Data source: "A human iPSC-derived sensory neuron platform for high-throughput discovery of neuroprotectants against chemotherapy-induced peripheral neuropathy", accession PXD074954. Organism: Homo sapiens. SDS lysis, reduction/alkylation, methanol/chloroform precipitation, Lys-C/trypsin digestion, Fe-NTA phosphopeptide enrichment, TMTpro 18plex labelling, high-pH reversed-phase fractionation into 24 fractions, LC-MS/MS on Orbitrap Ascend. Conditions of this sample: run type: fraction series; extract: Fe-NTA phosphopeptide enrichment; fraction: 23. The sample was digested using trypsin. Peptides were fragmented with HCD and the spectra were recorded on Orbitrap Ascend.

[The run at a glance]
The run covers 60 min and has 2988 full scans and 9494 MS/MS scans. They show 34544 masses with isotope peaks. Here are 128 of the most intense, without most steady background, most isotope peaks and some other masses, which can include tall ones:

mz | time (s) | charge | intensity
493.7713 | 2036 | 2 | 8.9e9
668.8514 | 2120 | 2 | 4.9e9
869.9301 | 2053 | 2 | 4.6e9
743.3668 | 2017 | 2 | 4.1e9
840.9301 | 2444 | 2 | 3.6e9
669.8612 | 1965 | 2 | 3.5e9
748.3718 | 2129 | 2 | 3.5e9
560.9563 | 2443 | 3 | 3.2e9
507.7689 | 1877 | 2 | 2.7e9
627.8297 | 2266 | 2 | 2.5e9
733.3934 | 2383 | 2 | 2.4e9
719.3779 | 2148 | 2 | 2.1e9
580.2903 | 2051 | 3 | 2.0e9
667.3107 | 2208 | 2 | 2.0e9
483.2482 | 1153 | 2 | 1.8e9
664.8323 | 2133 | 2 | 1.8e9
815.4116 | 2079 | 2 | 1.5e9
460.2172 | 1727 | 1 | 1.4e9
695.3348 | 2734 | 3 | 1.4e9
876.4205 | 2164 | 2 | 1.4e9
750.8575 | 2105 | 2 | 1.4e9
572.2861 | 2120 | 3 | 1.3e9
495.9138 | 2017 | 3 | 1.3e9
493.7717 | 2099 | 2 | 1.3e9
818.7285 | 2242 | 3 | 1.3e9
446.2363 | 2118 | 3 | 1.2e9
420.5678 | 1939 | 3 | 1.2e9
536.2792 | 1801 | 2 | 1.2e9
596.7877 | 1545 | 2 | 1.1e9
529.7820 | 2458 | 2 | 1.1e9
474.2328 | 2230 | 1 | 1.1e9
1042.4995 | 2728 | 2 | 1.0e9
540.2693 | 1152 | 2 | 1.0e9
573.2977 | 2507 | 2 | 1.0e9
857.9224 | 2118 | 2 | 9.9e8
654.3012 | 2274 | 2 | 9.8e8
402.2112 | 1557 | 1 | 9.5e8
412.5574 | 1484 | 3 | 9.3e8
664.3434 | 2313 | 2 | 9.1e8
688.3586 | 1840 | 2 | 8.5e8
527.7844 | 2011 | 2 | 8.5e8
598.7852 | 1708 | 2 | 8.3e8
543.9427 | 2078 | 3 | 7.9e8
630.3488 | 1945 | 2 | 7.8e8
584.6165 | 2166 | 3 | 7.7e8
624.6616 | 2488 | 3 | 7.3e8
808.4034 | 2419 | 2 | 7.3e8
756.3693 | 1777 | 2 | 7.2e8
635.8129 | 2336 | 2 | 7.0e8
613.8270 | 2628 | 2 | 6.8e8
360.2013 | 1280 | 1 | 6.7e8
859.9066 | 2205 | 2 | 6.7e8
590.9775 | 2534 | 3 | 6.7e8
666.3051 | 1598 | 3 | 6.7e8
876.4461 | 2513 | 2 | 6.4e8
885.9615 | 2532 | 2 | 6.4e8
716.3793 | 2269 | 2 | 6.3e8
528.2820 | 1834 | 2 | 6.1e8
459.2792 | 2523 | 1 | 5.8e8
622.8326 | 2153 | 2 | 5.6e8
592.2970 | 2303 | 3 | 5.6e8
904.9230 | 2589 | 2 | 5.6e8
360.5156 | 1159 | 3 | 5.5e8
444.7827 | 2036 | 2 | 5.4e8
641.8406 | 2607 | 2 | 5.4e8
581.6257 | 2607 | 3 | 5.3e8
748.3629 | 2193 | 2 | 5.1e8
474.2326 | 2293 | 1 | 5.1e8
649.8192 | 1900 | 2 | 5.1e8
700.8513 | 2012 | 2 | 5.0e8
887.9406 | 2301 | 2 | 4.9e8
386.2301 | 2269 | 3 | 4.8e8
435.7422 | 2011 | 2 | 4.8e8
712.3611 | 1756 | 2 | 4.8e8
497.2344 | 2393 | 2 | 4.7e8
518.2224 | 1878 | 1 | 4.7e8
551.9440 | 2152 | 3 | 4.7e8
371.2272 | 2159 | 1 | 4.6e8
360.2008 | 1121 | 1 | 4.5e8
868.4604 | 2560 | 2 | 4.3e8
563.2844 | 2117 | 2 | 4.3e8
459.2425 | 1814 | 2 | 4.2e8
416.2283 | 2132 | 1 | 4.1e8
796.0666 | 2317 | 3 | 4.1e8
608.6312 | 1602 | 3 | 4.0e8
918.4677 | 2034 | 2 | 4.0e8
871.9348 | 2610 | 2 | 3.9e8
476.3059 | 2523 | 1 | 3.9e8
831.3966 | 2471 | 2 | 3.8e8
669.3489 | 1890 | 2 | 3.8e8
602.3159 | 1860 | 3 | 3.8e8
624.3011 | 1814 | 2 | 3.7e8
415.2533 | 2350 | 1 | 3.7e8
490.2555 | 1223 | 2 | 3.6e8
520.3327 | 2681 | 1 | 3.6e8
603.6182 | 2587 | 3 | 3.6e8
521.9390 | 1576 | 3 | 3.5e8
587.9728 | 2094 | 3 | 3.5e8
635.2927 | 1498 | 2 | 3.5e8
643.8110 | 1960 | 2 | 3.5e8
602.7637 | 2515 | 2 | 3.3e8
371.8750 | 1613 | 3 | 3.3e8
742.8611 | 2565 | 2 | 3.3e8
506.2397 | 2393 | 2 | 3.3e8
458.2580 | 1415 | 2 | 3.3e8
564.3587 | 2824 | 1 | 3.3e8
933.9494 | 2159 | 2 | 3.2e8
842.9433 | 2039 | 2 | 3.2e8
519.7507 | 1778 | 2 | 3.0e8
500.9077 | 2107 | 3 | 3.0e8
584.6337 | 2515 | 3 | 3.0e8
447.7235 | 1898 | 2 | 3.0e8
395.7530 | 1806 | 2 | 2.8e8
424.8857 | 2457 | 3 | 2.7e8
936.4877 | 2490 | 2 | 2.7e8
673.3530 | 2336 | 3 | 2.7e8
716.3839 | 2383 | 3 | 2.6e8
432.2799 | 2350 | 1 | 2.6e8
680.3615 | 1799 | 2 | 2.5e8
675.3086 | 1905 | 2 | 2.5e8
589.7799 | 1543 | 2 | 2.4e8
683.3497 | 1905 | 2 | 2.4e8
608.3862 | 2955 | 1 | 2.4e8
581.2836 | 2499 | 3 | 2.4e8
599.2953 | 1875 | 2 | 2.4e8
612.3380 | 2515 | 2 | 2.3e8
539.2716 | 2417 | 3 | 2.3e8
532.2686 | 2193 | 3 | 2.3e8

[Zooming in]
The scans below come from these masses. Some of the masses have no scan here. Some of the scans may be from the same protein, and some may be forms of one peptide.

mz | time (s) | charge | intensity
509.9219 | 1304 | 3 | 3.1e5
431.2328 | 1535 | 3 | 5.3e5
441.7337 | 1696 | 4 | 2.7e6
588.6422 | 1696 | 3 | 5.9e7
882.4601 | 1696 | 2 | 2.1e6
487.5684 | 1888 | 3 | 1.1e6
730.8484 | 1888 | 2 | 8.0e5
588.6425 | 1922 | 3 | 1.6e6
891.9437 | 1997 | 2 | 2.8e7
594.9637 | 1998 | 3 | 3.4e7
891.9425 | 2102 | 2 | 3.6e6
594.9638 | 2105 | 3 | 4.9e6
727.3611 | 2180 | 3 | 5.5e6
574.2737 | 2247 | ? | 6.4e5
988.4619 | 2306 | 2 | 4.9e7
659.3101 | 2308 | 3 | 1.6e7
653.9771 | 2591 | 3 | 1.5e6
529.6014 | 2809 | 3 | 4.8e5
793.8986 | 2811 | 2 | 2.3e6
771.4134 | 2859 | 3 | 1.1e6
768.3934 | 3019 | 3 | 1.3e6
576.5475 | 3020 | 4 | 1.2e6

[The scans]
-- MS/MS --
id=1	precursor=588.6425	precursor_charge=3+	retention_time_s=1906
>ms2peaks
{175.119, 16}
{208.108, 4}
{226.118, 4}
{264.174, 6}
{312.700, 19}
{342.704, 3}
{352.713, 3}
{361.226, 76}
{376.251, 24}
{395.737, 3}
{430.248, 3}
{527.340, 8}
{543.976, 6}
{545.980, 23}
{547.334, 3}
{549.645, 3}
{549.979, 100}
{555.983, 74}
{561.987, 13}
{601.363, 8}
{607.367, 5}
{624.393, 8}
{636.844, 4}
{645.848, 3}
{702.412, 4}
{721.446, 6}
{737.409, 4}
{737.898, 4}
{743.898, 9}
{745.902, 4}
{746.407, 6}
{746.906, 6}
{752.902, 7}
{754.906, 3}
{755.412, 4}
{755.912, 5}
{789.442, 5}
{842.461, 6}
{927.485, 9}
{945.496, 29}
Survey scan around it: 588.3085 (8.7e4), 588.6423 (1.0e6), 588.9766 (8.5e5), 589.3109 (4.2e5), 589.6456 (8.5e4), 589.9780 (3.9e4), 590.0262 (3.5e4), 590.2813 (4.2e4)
Likeliest peptide: (+304.21)-APQTSSS(+79.97)PPPVRR
Estimated confidence: 98%
Alternative assignments: none
Source protein: Serine/arginine repetitive matrix protein 1 (SRRM1, Q8IYB3)
Ion assignments:
| m/z | ion |
|---|---|
| 175.119 | y1 |
| 226.118 | PQ internal |
| 264.174 | y4 2+ |
| 312.700 | y5 2+ |
| 352.713 | y6-NH3 2+ |
| 361.226 | y6 2+ |
| 376.251 | b1 |
| 395.737 | y7-H3PO4 2+ |
| 527.340 | y4 |
| 547.334 | PPPVR internal |
| 555.983 | precursor-H3PO4 3+ |
| 601.363 | b3 |
| 607.367 | y5-NH3 |
| 624.393 | y5 |
| 645.848 | y12-H3PO4 2+ |
| 702.412 | b4 |
| 721.446 | y6 |
| 789.442 | b5 |
| 945.496 | b7-H3PO4 |

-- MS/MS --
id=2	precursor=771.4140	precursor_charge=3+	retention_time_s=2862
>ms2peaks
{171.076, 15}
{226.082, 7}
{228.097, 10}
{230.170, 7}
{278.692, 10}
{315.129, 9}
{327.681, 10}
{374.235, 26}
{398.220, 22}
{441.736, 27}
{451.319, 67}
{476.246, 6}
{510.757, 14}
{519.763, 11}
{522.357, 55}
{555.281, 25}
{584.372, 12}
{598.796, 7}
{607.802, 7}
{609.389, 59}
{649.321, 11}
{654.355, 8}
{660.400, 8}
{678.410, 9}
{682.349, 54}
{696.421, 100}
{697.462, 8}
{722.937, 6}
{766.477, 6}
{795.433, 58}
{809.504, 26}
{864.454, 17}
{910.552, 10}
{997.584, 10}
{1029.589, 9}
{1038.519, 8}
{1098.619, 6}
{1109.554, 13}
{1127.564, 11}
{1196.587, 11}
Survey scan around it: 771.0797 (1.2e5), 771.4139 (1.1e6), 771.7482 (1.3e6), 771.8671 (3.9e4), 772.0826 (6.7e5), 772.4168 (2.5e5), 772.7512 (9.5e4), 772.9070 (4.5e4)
Likeliest peptide: (+304.21)-S(+79.97)PILSSSASTSTLSSAK(+304.21)
Estimated confidence: 99%
Alternative assignments: none
Source protein: Testis-expressed protein 2 (TEX2, Q8IWB9)
Ion assignments:
| m/z | ion |
|---|---|
| 451.319 | y1 |
| 522.357 | y2 |
| 584.372 | b3-H3PO4 |
| 609.389 | y3 |
| 654.355 | a3 |
| 678.410 | y4-H2O |
| 682.349 | b3 |
| 696.421 | y4 |
| 697.462 | b4-H3PO4 |
| 795.433 | b4 |
| 809.504 | y5 |
| 864.454 | b5-H2O |
| 910.552 | y6 |
| 997.584 | y7 |
| 1029.589 | b8-H3PO4 |
| 1038.519 | b7-H2O |
| 1109.554 | b8-H2O |
| 1127.564 | b8 |
| 1196.587 | b9-H2O |

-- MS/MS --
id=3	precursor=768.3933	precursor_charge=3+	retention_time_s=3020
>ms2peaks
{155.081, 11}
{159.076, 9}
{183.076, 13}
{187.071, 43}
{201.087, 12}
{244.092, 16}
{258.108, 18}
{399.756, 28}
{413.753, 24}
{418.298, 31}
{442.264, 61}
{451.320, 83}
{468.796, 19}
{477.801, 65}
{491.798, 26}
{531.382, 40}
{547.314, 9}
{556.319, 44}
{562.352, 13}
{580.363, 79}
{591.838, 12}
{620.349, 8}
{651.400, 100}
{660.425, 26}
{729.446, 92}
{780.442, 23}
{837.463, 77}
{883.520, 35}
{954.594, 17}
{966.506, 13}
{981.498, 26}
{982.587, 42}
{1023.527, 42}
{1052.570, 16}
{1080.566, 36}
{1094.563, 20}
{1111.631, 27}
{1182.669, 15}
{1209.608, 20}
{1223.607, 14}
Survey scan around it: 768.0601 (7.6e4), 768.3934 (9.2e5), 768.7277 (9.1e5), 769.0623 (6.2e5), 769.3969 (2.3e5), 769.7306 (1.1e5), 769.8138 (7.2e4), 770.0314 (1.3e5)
Likeliest peptide: (+304.21)-LLES(+79.97)PGVEAGEGEAEK(+304.21)
Estimated confidence: 99%
Alternative assignments: none
Source protein: Phostensin (PPP1R18, Q6NYC8)
Ion assignments:
| m/z | ion |
|---|---|
| 155.081 | PG internal |
| 159.076 | GE-CO internal |
| 183.076 | EA-H2O internal |
| 187.071 | GE internal |
| 201.087 | EA internal |
| 244.092 | GEG internal |
| 258.108 | EAG internal |
| 418.298 | b1 |
| 451.320 | y1 |
| 531.382 | b2 |
| 562.352 | y2-H2O |
| 580.363 | y2 |
| 651.400 | y3 |
| 660.425 | b3 |
| 729.446 | b4-H3PO4 |
| 780.442 | y4 |
| 837.463 | y5 |
| 883.520 | b6-H3PO4 |
| 966.506 | y6 |
| 981.498 | b6 |
| 982.587 | b7-H3PO4 |
| 1023.527 | y7 |
| 1052.570 | a7 |
| 1080.566 | b7 |
| 1094.563 | y8 |
| 1111.631 | b8-H3PO4 |
| 1182.669 | b9-H3PO4 |
| 1209.608 | b8 |
| 1223.607 | y9 |

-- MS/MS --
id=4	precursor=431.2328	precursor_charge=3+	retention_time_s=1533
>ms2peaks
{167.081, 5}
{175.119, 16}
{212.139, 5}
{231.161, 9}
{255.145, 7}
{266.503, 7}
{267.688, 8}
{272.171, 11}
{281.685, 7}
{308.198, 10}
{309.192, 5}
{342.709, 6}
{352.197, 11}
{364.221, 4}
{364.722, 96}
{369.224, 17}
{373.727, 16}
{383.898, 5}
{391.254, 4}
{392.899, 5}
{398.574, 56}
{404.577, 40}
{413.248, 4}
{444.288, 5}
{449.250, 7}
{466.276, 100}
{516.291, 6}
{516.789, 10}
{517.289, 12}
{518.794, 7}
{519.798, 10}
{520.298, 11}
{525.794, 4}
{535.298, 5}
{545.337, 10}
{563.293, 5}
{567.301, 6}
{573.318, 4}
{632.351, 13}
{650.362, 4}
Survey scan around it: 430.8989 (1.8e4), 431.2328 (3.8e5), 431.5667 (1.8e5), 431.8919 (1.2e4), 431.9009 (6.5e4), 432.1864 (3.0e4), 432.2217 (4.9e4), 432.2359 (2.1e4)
Likeliest peptide: (+304.21)-RTPS(+79.97)PPPR
Estimated confidence: 99%
Alternative assignments: none
Source protein: Serine/arginine repetitive matrix protein 1 (SRRM1, Q8IYB3)
Ion assignments:
| m/z | ion |
|---|---|
| 175.119 | y1 |
| 231.161 | b1 2+ |
| 255.145 | y2-NH3 |
| 272.171 | y2 |
| 281.685 | b2 2+ |
| 352.197 | y3-NH3 |
| 364.722 | b4-H3PO4 2+ |
| 369.224 | y3 |
| 398.574 | precursor-H3PO4 3+ |
| 413.248 | b5-H3PO4 2+ |
| 449.250 | y4-NH3 |
| 466.276 | y4 |
| 535.298 | y5-H3PO4 |
| 545.337 | b2-NH3 |
| 632.351 | y6-H3PO4 |

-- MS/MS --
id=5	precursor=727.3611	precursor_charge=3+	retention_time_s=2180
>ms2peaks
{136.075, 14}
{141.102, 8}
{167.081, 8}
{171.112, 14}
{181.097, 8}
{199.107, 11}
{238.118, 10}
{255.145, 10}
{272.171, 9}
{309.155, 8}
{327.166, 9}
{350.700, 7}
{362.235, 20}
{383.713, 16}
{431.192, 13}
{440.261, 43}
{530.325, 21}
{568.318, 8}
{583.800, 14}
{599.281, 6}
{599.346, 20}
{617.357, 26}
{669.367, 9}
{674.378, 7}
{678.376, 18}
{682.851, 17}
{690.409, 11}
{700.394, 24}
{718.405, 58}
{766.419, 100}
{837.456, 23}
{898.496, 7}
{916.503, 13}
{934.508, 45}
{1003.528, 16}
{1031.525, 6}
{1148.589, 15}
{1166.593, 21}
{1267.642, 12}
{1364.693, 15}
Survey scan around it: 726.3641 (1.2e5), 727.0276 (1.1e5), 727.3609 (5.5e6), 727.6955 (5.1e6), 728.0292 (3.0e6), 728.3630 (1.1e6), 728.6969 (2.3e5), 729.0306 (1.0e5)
Likeliest peptide: (+304.21)-GPASTPTYS(+79.97)PAPTQPAPR
Estimated confidence: 99%
Alternative assignments: none
Source protein: Coiled-coil and C2 domain-containing protein 1A (CC2D1A, Q6P1N0)
Ion assignments:
| m/z | ion |
|---|---|
| 136.075 | immonium Y |
| 171.112 | TP-CO internal |
| 181.097 | TP-H2O internal |
| 199.107 | TP internal |
| 255.145 | y2-NH3 |
| 272.171 | y2 |
| 309.155 | PTQ-H2O internal |
| 327.166 | PTQ internal |
| 362.235 | b1 |
| 383.713 | y7 2+ |
| 440.261 | y4 |
| 530.325 | b3 |
| 568.318 | y5 |
| 583.800 | y11-H3PO4 2+ |
| 599.346 | b4-H2O |
| 617.357 | b4 |
| 669.367 | y6 |
| 682.851 | y13-H3PO4 2+ |
| 690.409 | a5 |
| 700.394 | b5-H2O |
| 718.405 | b5 |
| 766.419 | y7 |
| 837.456 | y8 |
| 898.496 | b7-H2O |
| 916.503 | b7 |
| 934.508 | y9 |
| 1003.528 | y10-H3PO4 |
| 1148.589 | b9-H3PO4 |
| 1166.593 | y11-H3PO4 |
| 1267.642 | y12-H3PO4 |
| 1364.693 | y13-H3PO4 |

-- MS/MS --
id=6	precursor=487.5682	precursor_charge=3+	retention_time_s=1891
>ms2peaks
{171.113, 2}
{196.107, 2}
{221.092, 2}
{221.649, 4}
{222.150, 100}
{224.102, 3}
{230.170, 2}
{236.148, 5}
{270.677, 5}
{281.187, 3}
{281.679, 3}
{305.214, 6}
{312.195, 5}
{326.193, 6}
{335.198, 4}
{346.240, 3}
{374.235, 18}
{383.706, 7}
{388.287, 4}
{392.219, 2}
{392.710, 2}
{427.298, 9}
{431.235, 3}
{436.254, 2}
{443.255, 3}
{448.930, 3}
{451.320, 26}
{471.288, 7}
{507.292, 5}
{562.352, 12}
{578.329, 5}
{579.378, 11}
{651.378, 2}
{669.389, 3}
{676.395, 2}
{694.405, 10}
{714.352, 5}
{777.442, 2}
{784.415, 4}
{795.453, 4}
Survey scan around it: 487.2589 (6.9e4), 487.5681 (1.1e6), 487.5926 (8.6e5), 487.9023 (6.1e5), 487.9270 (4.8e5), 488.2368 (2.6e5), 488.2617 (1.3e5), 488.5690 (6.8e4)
Likeliest peptide: (+304.21)-MAAADS(+79.97)VQQR
Estimated confidence: 90%
Alternative assignments: none
Source protein: Serine/arginine repetitive matrix protein 1 (SRRM1, Q8IYB3)
Ion assignments:
| m/z | ion |
|---|---|
| 305.214 | intact tag |
| 431.235 | y3 |
| 436.254 | b1 |
| 507.292 | b2 |
| 578.329 | b3 |
| 714.352 | y6-H3PO4 |

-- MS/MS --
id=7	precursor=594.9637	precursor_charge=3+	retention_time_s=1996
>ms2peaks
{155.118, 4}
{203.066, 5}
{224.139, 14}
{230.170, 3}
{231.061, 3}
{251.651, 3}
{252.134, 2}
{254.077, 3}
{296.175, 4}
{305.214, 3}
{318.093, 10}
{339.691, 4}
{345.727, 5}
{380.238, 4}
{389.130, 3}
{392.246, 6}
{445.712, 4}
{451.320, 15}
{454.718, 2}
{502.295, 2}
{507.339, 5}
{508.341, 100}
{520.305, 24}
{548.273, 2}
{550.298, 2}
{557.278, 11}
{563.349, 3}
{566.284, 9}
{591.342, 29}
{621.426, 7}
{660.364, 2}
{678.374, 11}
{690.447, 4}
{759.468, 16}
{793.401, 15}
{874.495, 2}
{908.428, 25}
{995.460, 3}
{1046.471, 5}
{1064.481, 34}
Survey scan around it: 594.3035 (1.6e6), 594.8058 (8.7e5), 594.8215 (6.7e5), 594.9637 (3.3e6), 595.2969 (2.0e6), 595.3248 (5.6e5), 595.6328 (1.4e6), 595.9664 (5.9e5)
Likeliest peptide: (+304.21)-SQASDDSS(+79.97)LGK(+304.21)
Estimated confidence: 98%
Alternative assignments: none
Source protein: GATOR1 complex protein DEPDC5 (DEPDC5, O75140)
Ion assignments:
| m/z | ion |
|---|---|
| 203.066 | SD internal |
| 231.061 | DD internal |
| 305.214 | intact tag |
| 318.093 | SDD internal |
| 345.727 | y4-H3PO4 2+ |
| 389.130 | ASDD internal |
| 392.246 | b1 |
| 451.320 | y1 |
| 502.295 | b2-H2O |
| 508.341 | y2 |
| 520.305 | b2 |
| 563.349 | a3 |
| 591.342 | b3 |
| 621.426 | y3 |
| 660.364 | b4-H2O |
| 678.374 | b4 |
| 690.447 | y4-H3PO4 |
| 793.401 | b5 |
| 908.428 | b6 |
| 995.460 | b7 |
| 1064.481 | b8-H3PO4 |

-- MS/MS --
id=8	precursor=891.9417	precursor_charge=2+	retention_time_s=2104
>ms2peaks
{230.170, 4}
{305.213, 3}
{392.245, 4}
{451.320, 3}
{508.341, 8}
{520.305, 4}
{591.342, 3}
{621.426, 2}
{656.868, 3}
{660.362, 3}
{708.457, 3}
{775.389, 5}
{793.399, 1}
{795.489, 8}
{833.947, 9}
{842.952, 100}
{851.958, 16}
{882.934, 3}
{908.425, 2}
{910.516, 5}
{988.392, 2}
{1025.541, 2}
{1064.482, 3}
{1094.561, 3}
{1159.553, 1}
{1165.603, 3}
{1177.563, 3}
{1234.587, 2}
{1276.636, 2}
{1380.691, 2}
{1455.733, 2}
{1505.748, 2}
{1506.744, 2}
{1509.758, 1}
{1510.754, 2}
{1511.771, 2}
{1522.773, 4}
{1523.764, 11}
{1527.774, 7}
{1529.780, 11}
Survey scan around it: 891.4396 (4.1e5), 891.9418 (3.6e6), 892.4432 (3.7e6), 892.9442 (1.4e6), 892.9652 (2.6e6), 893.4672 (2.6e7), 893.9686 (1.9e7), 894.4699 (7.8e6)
The same neutral mass as scan 7, at another charge, but 2 min later. A modification may sit on another residue here, which would move the fragments between the two sites. Recurring here: scan 7's b1, b2, b3, y1, y2 and y3.
Likeliest peptide: (+304.21)-SQAS(+79.97)DDSSLGK(+304.21)
Estimated confidence: 99%
Alternative assignments: none
Source protein: GATOR1 complex protein DEPDC5 (DEPDC5, O75140)
Ion assignments:
| m/z | ion |
|---|---|
| 305.213 | intact tag |
| 392.245 | b1 |
| 451.320 | y1 |
| 508.341 | y2 |
| 520.305 | b2 |
| 591.342 | b3 |
| 621.426 | y3 |
| 660.362 | b4-H3PO4 |
| 708.457 | y4 |
| 775.389 | b5-H3PO4 |
| 795.489 | y5 |
| 842.952 | precursor-H3PO4 2+ |
| 882.934 | precursor-H2O 2+ |
| 910.516 | y6 |
| 988.392 | b6 |
| 1025.541 | y7 |
| 1064.482 | b8-H3PO4 |
| 1094.561 | y8-H3PO4 |
| 1165.603 | y9-H3PO4 |
| 1177.563 | b9-H3PO4 |
| 1234.587 | b10-H3PO4 |

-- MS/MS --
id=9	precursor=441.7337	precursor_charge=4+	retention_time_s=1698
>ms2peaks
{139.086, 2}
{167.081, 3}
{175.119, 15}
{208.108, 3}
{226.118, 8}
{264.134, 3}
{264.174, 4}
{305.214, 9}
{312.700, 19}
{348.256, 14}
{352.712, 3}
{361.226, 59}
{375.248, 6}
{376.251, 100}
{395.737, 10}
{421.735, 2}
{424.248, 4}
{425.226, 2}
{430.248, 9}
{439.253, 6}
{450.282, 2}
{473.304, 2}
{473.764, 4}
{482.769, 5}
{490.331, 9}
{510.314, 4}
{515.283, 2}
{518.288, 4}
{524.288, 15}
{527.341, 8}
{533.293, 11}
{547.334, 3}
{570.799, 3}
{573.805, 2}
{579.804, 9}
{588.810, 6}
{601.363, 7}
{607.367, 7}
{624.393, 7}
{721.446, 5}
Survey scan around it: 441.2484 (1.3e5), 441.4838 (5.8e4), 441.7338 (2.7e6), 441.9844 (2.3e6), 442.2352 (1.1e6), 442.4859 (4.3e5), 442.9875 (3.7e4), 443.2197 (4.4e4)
The same neutral mass as scan 1, at another charge, but 3 min earlier. Shared peaks include scan 1's b3, y1, y4, y4 2+, y5, y5 2+, y6 and y6 2+.
Likeliest peptide: (+304.21)-APQTSSS(+79.97)PPPVRR
Estimated confidence: 95%
Alternative assignments: none
Source protein: Serine/arginine repetitive matrix protein 1 (SRRM1, Q8IYB3)
Ion assignments:
| m/z | ion |
|---|---|
| 175.119 | y1 |
| 226.118 | PQ internal |
| 264.174 | y4 2+ |
| 305.214 | intact tag |
| 312.700 | y5 2+ |
| 348.256 | a1 |
| 352.712 | y6-NH3 2+ |
| 361.226 | y6 2+ |
| 376.251 | b1 |
| 395.737 | y7-H3PO4 2+ |
| 439.253 | y8-H3PO4 2+ |
| 450.282 | PPVR internal |
| 473.304 | b2 |
| 482.769 | y9-H3PO4 2+ |
| 510.314 | y4-NH3 |
| 527.341 | y4 |
| 533.293 | y10-H3PO4 2+ |
| 547.334 | PPPVR internal |
| 601.363 | b3 |
| 607.367 | y5-NH3 |
| 624.393 | y5 |
| 721.446 | y6 |

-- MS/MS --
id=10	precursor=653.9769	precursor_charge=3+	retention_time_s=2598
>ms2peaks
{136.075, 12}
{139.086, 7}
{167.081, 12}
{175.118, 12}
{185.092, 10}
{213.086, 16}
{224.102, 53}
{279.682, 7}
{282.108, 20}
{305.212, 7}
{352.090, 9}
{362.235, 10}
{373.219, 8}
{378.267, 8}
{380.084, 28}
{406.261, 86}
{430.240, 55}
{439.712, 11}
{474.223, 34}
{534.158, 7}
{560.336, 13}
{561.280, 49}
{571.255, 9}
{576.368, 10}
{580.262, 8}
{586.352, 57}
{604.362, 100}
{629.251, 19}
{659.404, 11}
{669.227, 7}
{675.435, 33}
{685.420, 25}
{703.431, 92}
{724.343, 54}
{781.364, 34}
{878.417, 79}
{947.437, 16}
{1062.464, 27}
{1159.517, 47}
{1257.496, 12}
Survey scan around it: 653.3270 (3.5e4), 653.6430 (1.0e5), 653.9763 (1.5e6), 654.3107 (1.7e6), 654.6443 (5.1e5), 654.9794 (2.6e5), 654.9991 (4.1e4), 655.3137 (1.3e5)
Likeliest peptide: (+304.21)-TPTVPDS(+79.97)PGYMGPTR
Estimated confidence: 99%
Alternative assignments: none
Source protein: Protein MTSS 2 (MTSS2, Q765P7)
Ion assignments:
| m/z | ion |
|---|---|
| 136.075 | immonium Y |
| 175.118 | y1 |
| 185.092 | PD-CO internal |
| 213.086 | PD internal |
| 305.212 | intact tag |
| 373.219 | y3 |
| 378.267 | a1 |
| 380.084 | PDS(+79.97) internal |
| 406.261 | b1 |
| 430.240 | y4 |
| 439.712 | y8 2+ |
| 474.223 | y9-H3PO4 2+ |
| 534.158 | PDS(+79.97)PG internal |
| 561.280 | y5 |
| 576.368 | a3 |
| 580.262 | y11-H3PO4 2+ |
| 586.352 | b3-H2O |
| 604.362 | b3 |
| 629.251 | y11 2+ |
| 675.435 | a4 |
| 685.420 | b4-H2O |
| 703.431 | b4 |
| 724.343 | y6 |
| 781.364 | y7 |
| 878.417 | y8 |
| 947.437 | y9-H3PO4 |
| 1062.464 | y10-H3PO4 |
| 1159.517 | y11-H3PO4 |
| 1257.496 | y11 |

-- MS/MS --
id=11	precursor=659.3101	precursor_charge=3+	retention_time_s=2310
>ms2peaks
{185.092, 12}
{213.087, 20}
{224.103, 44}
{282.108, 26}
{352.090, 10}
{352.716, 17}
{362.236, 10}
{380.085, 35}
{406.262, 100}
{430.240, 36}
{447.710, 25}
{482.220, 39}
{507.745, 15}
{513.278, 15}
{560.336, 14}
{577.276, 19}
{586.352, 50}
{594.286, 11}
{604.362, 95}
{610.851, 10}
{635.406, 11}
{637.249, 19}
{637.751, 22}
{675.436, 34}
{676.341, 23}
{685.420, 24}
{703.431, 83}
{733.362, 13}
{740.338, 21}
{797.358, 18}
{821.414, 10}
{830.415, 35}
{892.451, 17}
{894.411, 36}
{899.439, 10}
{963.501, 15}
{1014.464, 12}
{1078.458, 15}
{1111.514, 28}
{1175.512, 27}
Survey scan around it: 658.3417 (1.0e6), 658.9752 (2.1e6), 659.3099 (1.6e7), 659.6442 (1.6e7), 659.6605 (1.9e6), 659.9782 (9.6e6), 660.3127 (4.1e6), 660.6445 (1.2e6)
Compared with scan 10, the neutral mass is about 16.00 Da heavier. The peaks in common include scan 10's b1, b3, b4 and y4. Moved by the same mass, divided by the ion's charge: scan 10's y5 to 577.276, y6 to 740.338, y7 to 797.358, y8 to 894.411, y8 2+ to 447.710.
Likeliest peptide: (+304.21)-TPTVPDS(+79.97)PGYM(+15.99)GPTR
Estimated confidence: 99%
Alternative assignments: none
Source protein: Protein MTSS 2 (MTSS2, Q765P7)
Ion assignments:
| m/z | ion |
|---|---|
| 185.092 | PD-CO internal |
| 213.087 | PD internal |
| 380.085 | PDS(+79.97) internal |
| 406.262 | b1 |
| 430.240 | y4 |
| 447.710 | y8 2+ |
| 482.220 | y9-H3PO4 2+ |
| 513.278 | y5-CH4SO |
| 577.276 | y5 |
| 586.352 | b3-H2O |
| 604.362 | b3 |
| 637.249 | y11 2+ |
| 637.751 | y11 2+ 13C |
| 675.436 | a4 |
| 676.341 | y6-CH4SO |
| 685.420 | b4-H2O |
| 703.431 | b4 |
| 733.362 | y7-CH4SO |
| 740.338 | y6 |
| 797.358 | y7 |
| 830.415 | y8-CH4SO |
| 894.411 | y8 |
| 1078.458 | y10-H3PO4 |
| 1175.512 | y11-H3PO4 |

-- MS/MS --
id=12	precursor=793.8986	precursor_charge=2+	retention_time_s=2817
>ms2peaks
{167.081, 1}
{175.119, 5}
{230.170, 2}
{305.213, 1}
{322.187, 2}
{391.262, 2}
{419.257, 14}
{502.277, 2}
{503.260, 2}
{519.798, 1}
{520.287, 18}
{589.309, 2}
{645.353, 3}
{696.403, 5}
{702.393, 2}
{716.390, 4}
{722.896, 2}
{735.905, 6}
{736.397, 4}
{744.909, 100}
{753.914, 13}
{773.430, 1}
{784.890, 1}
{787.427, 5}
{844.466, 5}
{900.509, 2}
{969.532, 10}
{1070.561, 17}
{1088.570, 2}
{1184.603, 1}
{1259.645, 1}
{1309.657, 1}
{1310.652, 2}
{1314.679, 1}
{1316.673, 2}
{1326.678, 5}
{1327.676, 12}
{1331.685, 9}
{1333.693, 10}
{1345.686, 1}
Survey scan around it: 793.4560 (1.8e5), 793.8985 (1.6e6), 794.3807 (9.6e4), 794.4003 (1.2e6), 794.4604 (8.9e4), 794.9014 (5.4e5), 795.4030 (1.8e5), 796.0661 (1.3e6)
Likeliest peptide: (+304.21)-NPEAALS(+79.97)PTFR
Estimated confidence: 99%
Alternative assignments: none
Source protein: N(6)-adenosine-methyltransferase catalytic subunit METTL3 (METTL3, Q86U44)
Ion assignments:
| m/z | ion |
|---|---|
| 175.119 | y1 |
| 305.213 | intact tag |
| 322.187 | y2 |
| 391.262 | a1 |
| 419.257 | b1 |
| 502.277 | y4-H2O |
| 503.260 | y4-NH3 |
| 520.287 | y4 |
| 589.309 | y5-H3PO4 |
| 645.353 | b3 |
| 702.393 | y6-H3PO4 |
| 716.390 | b4 |
| 744.909 | precursor-H3PO4 2+ |
| 773.430 | y7-H3PO4 |
| 784.890 | precursor-H2O 2+ |
| 787.427 | b5 |
| 844.466 | y8-H3PO4 |
| 900.509 | b6 |
| 969.532 | b7-H3PO4 |
| 1070.561 | y10-H3PO4 |

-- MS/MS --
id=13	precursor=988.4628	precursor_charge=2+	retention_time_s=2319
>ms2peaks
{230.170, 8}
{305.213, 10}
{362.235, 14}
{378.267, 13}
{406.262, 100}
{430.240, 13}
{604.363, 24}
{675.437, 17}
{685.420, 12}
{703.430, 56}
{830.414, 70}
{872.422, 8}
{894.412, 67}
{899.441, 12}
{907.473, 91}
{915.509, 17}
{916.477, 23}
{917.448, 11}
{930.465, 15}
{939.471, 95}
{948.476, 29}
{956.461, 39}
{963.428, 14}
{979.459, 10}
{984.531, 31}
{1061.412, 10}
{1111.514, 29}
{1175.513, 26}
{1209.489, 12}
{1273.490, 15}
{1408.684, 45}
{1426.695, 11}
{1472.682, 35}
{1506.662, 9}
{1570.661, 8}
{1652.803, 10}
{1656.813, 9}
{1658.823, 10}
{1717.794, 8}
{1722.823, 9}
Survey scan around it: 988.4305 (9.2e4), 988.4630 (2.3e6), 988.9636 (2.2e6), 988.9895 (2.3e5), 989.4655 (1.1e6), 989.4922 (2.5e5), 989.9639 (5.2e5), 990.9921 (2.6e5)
Same neutral mass as scan 11, at another charge and at about the same time. The peaks in common include scan 11's b1, b3, b4, y4 and y8.
Likeliest peptide: (+304.21)-TPTVPDS(+79.97)PGYM(+15.99)GPTR
Estimated confidence: 90%
Alternative assignments: none
Source protein: Protein MTSS 2 (MTSS2, Q765P7)
Ion assignments:
| m/z | ion |
|---|---|
| 305.213 | intact tag |
| 378.267 | a1 |
| 406.262 | b1 |
| 430.240 | y4 |
| 604.363 | b3 |
| 675.437 | a4 |
| 685.420 | b4-H2O |
| 703.430 | b4 |
| 830.414 | y8-CH4SO |
| 894.412 | y8 |
| 915.509 | b6 |
| 939.471 | precursor-H3PO4 2+ |
| 956.461 | precursor-CH4SO 2+ |
| 963.428 | y9-H3PO4 |
| 979.459 | precursor-H2O 2+ |
| 984.531 | b7-H3PO4 |
| 1061.412 | y9 |
| 1175.513 | y11-H3PO4 |
| 1209.489 | y11-CH4SO |
| 1273.490 | y11 |
| 1472.682 | y14-H3PO4 |
| 1506.662 | y14-CH4SO |
| 1570.661 | y14 |

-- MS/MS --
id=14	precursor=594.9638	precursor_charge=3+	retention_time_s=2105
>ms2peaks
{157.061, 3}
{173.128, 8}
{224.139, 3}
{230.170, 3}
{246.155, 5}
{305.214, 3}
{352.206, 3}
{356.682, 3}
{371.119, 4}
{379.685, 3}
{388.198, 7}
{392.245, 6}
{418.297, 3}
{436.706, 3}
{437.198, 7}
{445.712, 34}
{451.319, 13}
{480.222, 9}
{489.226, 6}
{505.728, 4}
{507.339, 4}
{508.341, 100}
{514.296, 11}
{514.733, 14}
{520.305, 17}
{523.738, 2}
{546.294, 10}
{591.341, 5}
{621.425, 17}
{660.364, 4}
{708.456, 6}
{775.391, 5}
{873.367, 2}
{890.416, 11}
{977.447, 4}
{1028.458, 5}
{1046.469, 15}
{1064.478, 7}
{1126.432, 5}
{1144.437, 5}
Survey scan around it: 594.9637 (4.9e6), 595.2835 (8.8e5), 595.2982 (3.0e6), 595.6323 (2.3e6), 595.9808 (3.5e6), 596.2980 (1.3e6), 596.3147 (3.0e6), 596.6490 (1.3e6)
The same precursor as scan 7, but 2 min later. A modification may sit on another residue here, which would move the fragments between the two sites. The peaks in common include that scan's b1, b2, b3, y1, y2 and y3.
Likeliest peptide: (+304.21)-SQAS(+79.97)DDSSLGK(+304.21)
Estimated confidence: 99%
Alternative assignments: none
Source protein: GATOR1 complex protein DEPDC5 (DEPDC5, O75140)
Ion assignments:
| m/z | ion |
|---|---|
| 305.214 | intact tag |
| 392.245 | b1 |
| 451.319 | y1 |
| 508.341 | y2 |
| 520.305 | b2 |
| 591.341 | b3 |
| 621.425 | y3 |
| 660.364 | b4-H3PO4 |
| 708.456 | y4 |
| 775.391 | b5-H3PO4 |
| 873.367 | b5 |
| 890.416 | b6-H3PO4 |
| 977.447 | b7-H3PO4 |
| 1064.478 | b8-H3PO4 |
| 1144.437 | b8-H2O |

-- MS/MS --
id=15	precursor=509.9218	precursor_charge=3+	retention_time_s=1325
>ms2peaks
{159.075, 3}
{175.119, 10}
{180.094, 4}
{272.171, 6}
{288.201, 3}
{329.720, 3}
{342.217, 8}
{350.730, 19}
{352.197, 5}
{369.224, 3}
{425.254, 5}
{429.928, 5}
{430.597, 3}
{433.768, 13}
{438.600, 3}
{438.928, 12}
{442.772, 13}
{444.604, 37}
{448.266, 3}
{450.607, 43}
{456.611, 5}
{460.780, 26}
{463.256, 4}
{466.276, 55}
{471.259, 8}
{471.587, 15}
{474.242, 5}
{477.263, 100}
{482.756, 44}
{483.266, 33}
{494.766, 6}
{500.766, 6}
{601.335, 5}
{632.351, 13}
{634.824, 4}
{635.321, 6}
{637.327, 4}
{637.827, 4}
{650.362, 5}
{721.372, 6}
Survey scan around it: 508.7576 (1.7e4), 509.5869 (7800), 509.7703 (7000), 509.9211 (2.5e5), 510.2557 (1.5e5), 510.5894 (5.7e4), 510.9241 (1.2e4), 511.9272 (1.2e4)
Compared with scan 4, the neutral mass is about 236.07 Da heavier. Shared peaks include scan 4's y1, y2, y3 and y4.
Likeliest peptide: (+304.21)-RRT(+79.97)PS(+79.97)PPPR
Estimated confidence: 99%
Alternative assignments: none
Source protein: Serine/arginine repetitive matrix protein 1 (SRRM1, Q8IYB3)
Ion assignments:
| m/z | ion |
|---|---|
| 175.119 | y1 |
| 272.171 | y2 |
| 350.730 | b3-H3PO4 2+ |
| 352.197 | y3-NH3 |
| 369.224 | y3 |
| 448.266 | y4-H2O |
| 466.276 | y4 |
| 477.263 | precursor-H3PO4 3+ |
| 482.756 | b5-H3PO4 2+ |
| 632.351 | y6-H3PO4 |

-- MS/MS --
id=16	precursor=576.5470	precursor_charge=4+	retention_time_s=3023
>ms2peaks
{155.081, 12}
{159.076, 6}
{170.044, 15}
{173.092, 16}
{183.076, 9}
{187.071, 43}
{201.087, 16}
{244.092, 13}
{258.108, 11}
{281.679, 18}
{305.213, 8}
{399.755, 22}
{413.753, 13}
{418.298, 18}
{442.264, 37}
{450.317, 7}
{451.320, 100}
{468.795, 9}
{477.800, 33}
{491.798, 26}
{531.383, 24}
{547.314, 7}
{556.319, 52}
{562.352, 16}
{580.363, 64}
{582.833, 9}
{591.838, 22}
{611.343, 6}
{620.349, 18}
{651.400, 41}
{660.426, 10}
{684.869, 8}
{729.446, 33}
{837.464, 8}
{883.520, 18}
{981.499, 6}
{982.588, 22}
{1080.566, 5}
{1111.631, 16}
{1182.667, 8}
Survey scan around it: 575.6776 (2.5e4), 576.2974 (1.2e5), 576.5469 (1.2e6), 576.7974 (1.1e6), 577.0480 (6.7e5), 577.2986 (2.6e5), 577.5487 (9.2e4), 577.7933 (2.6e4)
Same neutral mass as scan 3, in a different charge state and at about the same time. The peaks in common include that scan's b2, b3, b6, b7, y1, y2, y3 and y5.
Likeliest peptide: (+304.21)-LLES(+79.97)PGVEAGEGEAEK(+304.21)
Estimated confidence: 99%
Alternative assignments: none
Source protein: Phostensin (PPP1R18, Q6NYC8)
Ion assignments:
| m/z | ion |
|---|---|
| 155.081 | PG internal |
| 159.076 | GE-CO internal |
| 173.092 | EA-CO internal |
| 183.076 | EA-H2O internal |
| 187.071 | GE internal |
| 201.087 | EA internal |
| 244.092 | GEG internal |
| 258.108 | EAG internal |
| 281.679 | y2-H2O 2+ |
| 305.213 | intact tag |
| 418.298 | b1 |
| 451.320 | y1 |
| 531.383 | b2 |
| 562.352 | y2-H2O |
| 580.363 | y2 |
| 651.400 | y3 |
| 660.426 | b3 |
| 729.446 | b4-H3PO4 |
| 837.464 | y5 |
| 883.520 | b6-H3PO4 |
| 981.499 | b6 |
| 982.588 | b7-H3PO4 |
| 1080.566 | b7 |
| 1111.631 | b8-H3PO4 |
| 1182.667 | b9-H3PO4 |

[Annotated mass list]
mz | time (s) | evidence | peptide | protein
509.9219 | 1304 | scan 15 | (+304.21)-RRT(+79.97)PS(+79.97)PPPR | SRRM1
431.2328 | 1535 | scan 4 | (+304.21)-RTPS(+79.97)PPPR | SRRM1
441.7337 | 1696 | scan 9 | (+304.21)-APQTSSS(+79.97)PPPVRR | SRRM1
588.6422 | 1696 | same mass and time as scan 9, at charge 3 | (+304.21)-APQTSSS(+79.97)PPPVRR | SRRM1
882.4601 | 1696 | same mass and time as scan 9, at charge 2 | (+304.21)-APQTSSS(+79.97)PPPVRR | SRRM1
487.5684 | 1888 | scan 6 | (+304.21)-MAAADS(+79.97)VQQR | SRRM1
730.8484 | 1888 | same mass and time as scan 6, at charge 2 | (+304.21)-MAAADS(+79.97)VQQR | SRRM1
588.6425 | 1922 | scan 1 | (+304.21)-APQTSSS(+79.97)PPPVRR | SRRM1
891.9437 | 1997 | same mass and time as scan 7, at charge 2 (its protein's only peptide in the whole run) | (+304.21)-SQASDDSS(+79.97)LGK(+304.21) | DEPDC5 (rests on one peptide)
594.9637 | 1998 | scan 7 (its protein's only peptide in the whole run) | (+304.21)-SQASDDSS(+79.97)LGK(+304.21) | DEPDC5 (rests on one peptide)
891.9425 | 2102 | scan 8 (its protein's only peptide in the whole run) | (+304.21)-SQAS(+79.97)DDSSLGK(+304.21) | DEPDC5 (rests on one peptide)
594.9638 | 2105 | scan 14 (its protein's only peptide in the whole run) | (+304.21)-SQAS(+79.97)DDSSLGK(+304.21) | DEPDC5 (rests on one peptide)
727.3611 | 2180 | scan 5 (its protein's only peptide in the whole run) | (+304.21)-GPASTPTYS(+79.97)PAPTQPAPR | CC2D1A (rests on one peptide)
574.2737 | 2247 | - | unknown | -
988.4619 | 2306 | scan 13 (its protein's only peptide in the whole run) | (+304.21)-TPTVPDS(+79.97)PGYM(+15.99)GPTR | MTSS2 (rests on one peptide)
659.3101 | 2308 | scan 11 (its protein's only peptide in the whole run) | (+304.21)-TPTVPDS(+79.97)PGYM(+15.99)GPTR | MTSS2 (rests on one peptide)
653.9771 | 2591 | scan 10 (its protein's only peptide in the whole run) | (+304.21)-TPTVPDS(+79.97)PGYMGPTR | MTSS2 (rests on one peptide)
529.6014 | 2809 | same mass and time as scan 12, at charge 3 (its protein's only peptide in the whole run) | (+304.21)-NPEAALS(+79.97)PTFR | METTL3 (rests on one peptide)
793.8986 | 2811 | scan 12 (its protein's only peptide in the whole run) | (+304.21)-NPEAALS(+79.97)PTFR | METTL3 (rests on one peptide)
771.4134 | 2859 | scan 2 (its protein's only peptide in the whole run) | (+304.21)-S(+79.97)PILSSSASTSTLSSAK(+304.21) | TEX2 (rests on one peptide)
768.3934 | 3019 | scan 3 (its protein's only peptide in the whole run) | (+304.21)-LLES(+79.97)PGVEAGEGEAEK(+304.21) | PPP1R18 (rests on one peptide)
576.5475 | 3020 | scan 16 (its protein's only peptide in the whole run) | (+304.21)-LLES(+79.97)PGVEAGEGEAEK(+304.21) | PPP1R18 (rests on one peptide)

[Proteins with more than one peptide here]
- Scans 1, 4, 6, 9 and 15: 4 peptides of Serine/arginine repetitive matrix protein 1 (SRRM1, Q8IYB3). These scans cover residues 473-482, 579-587 and 690-702 of its 904 residues.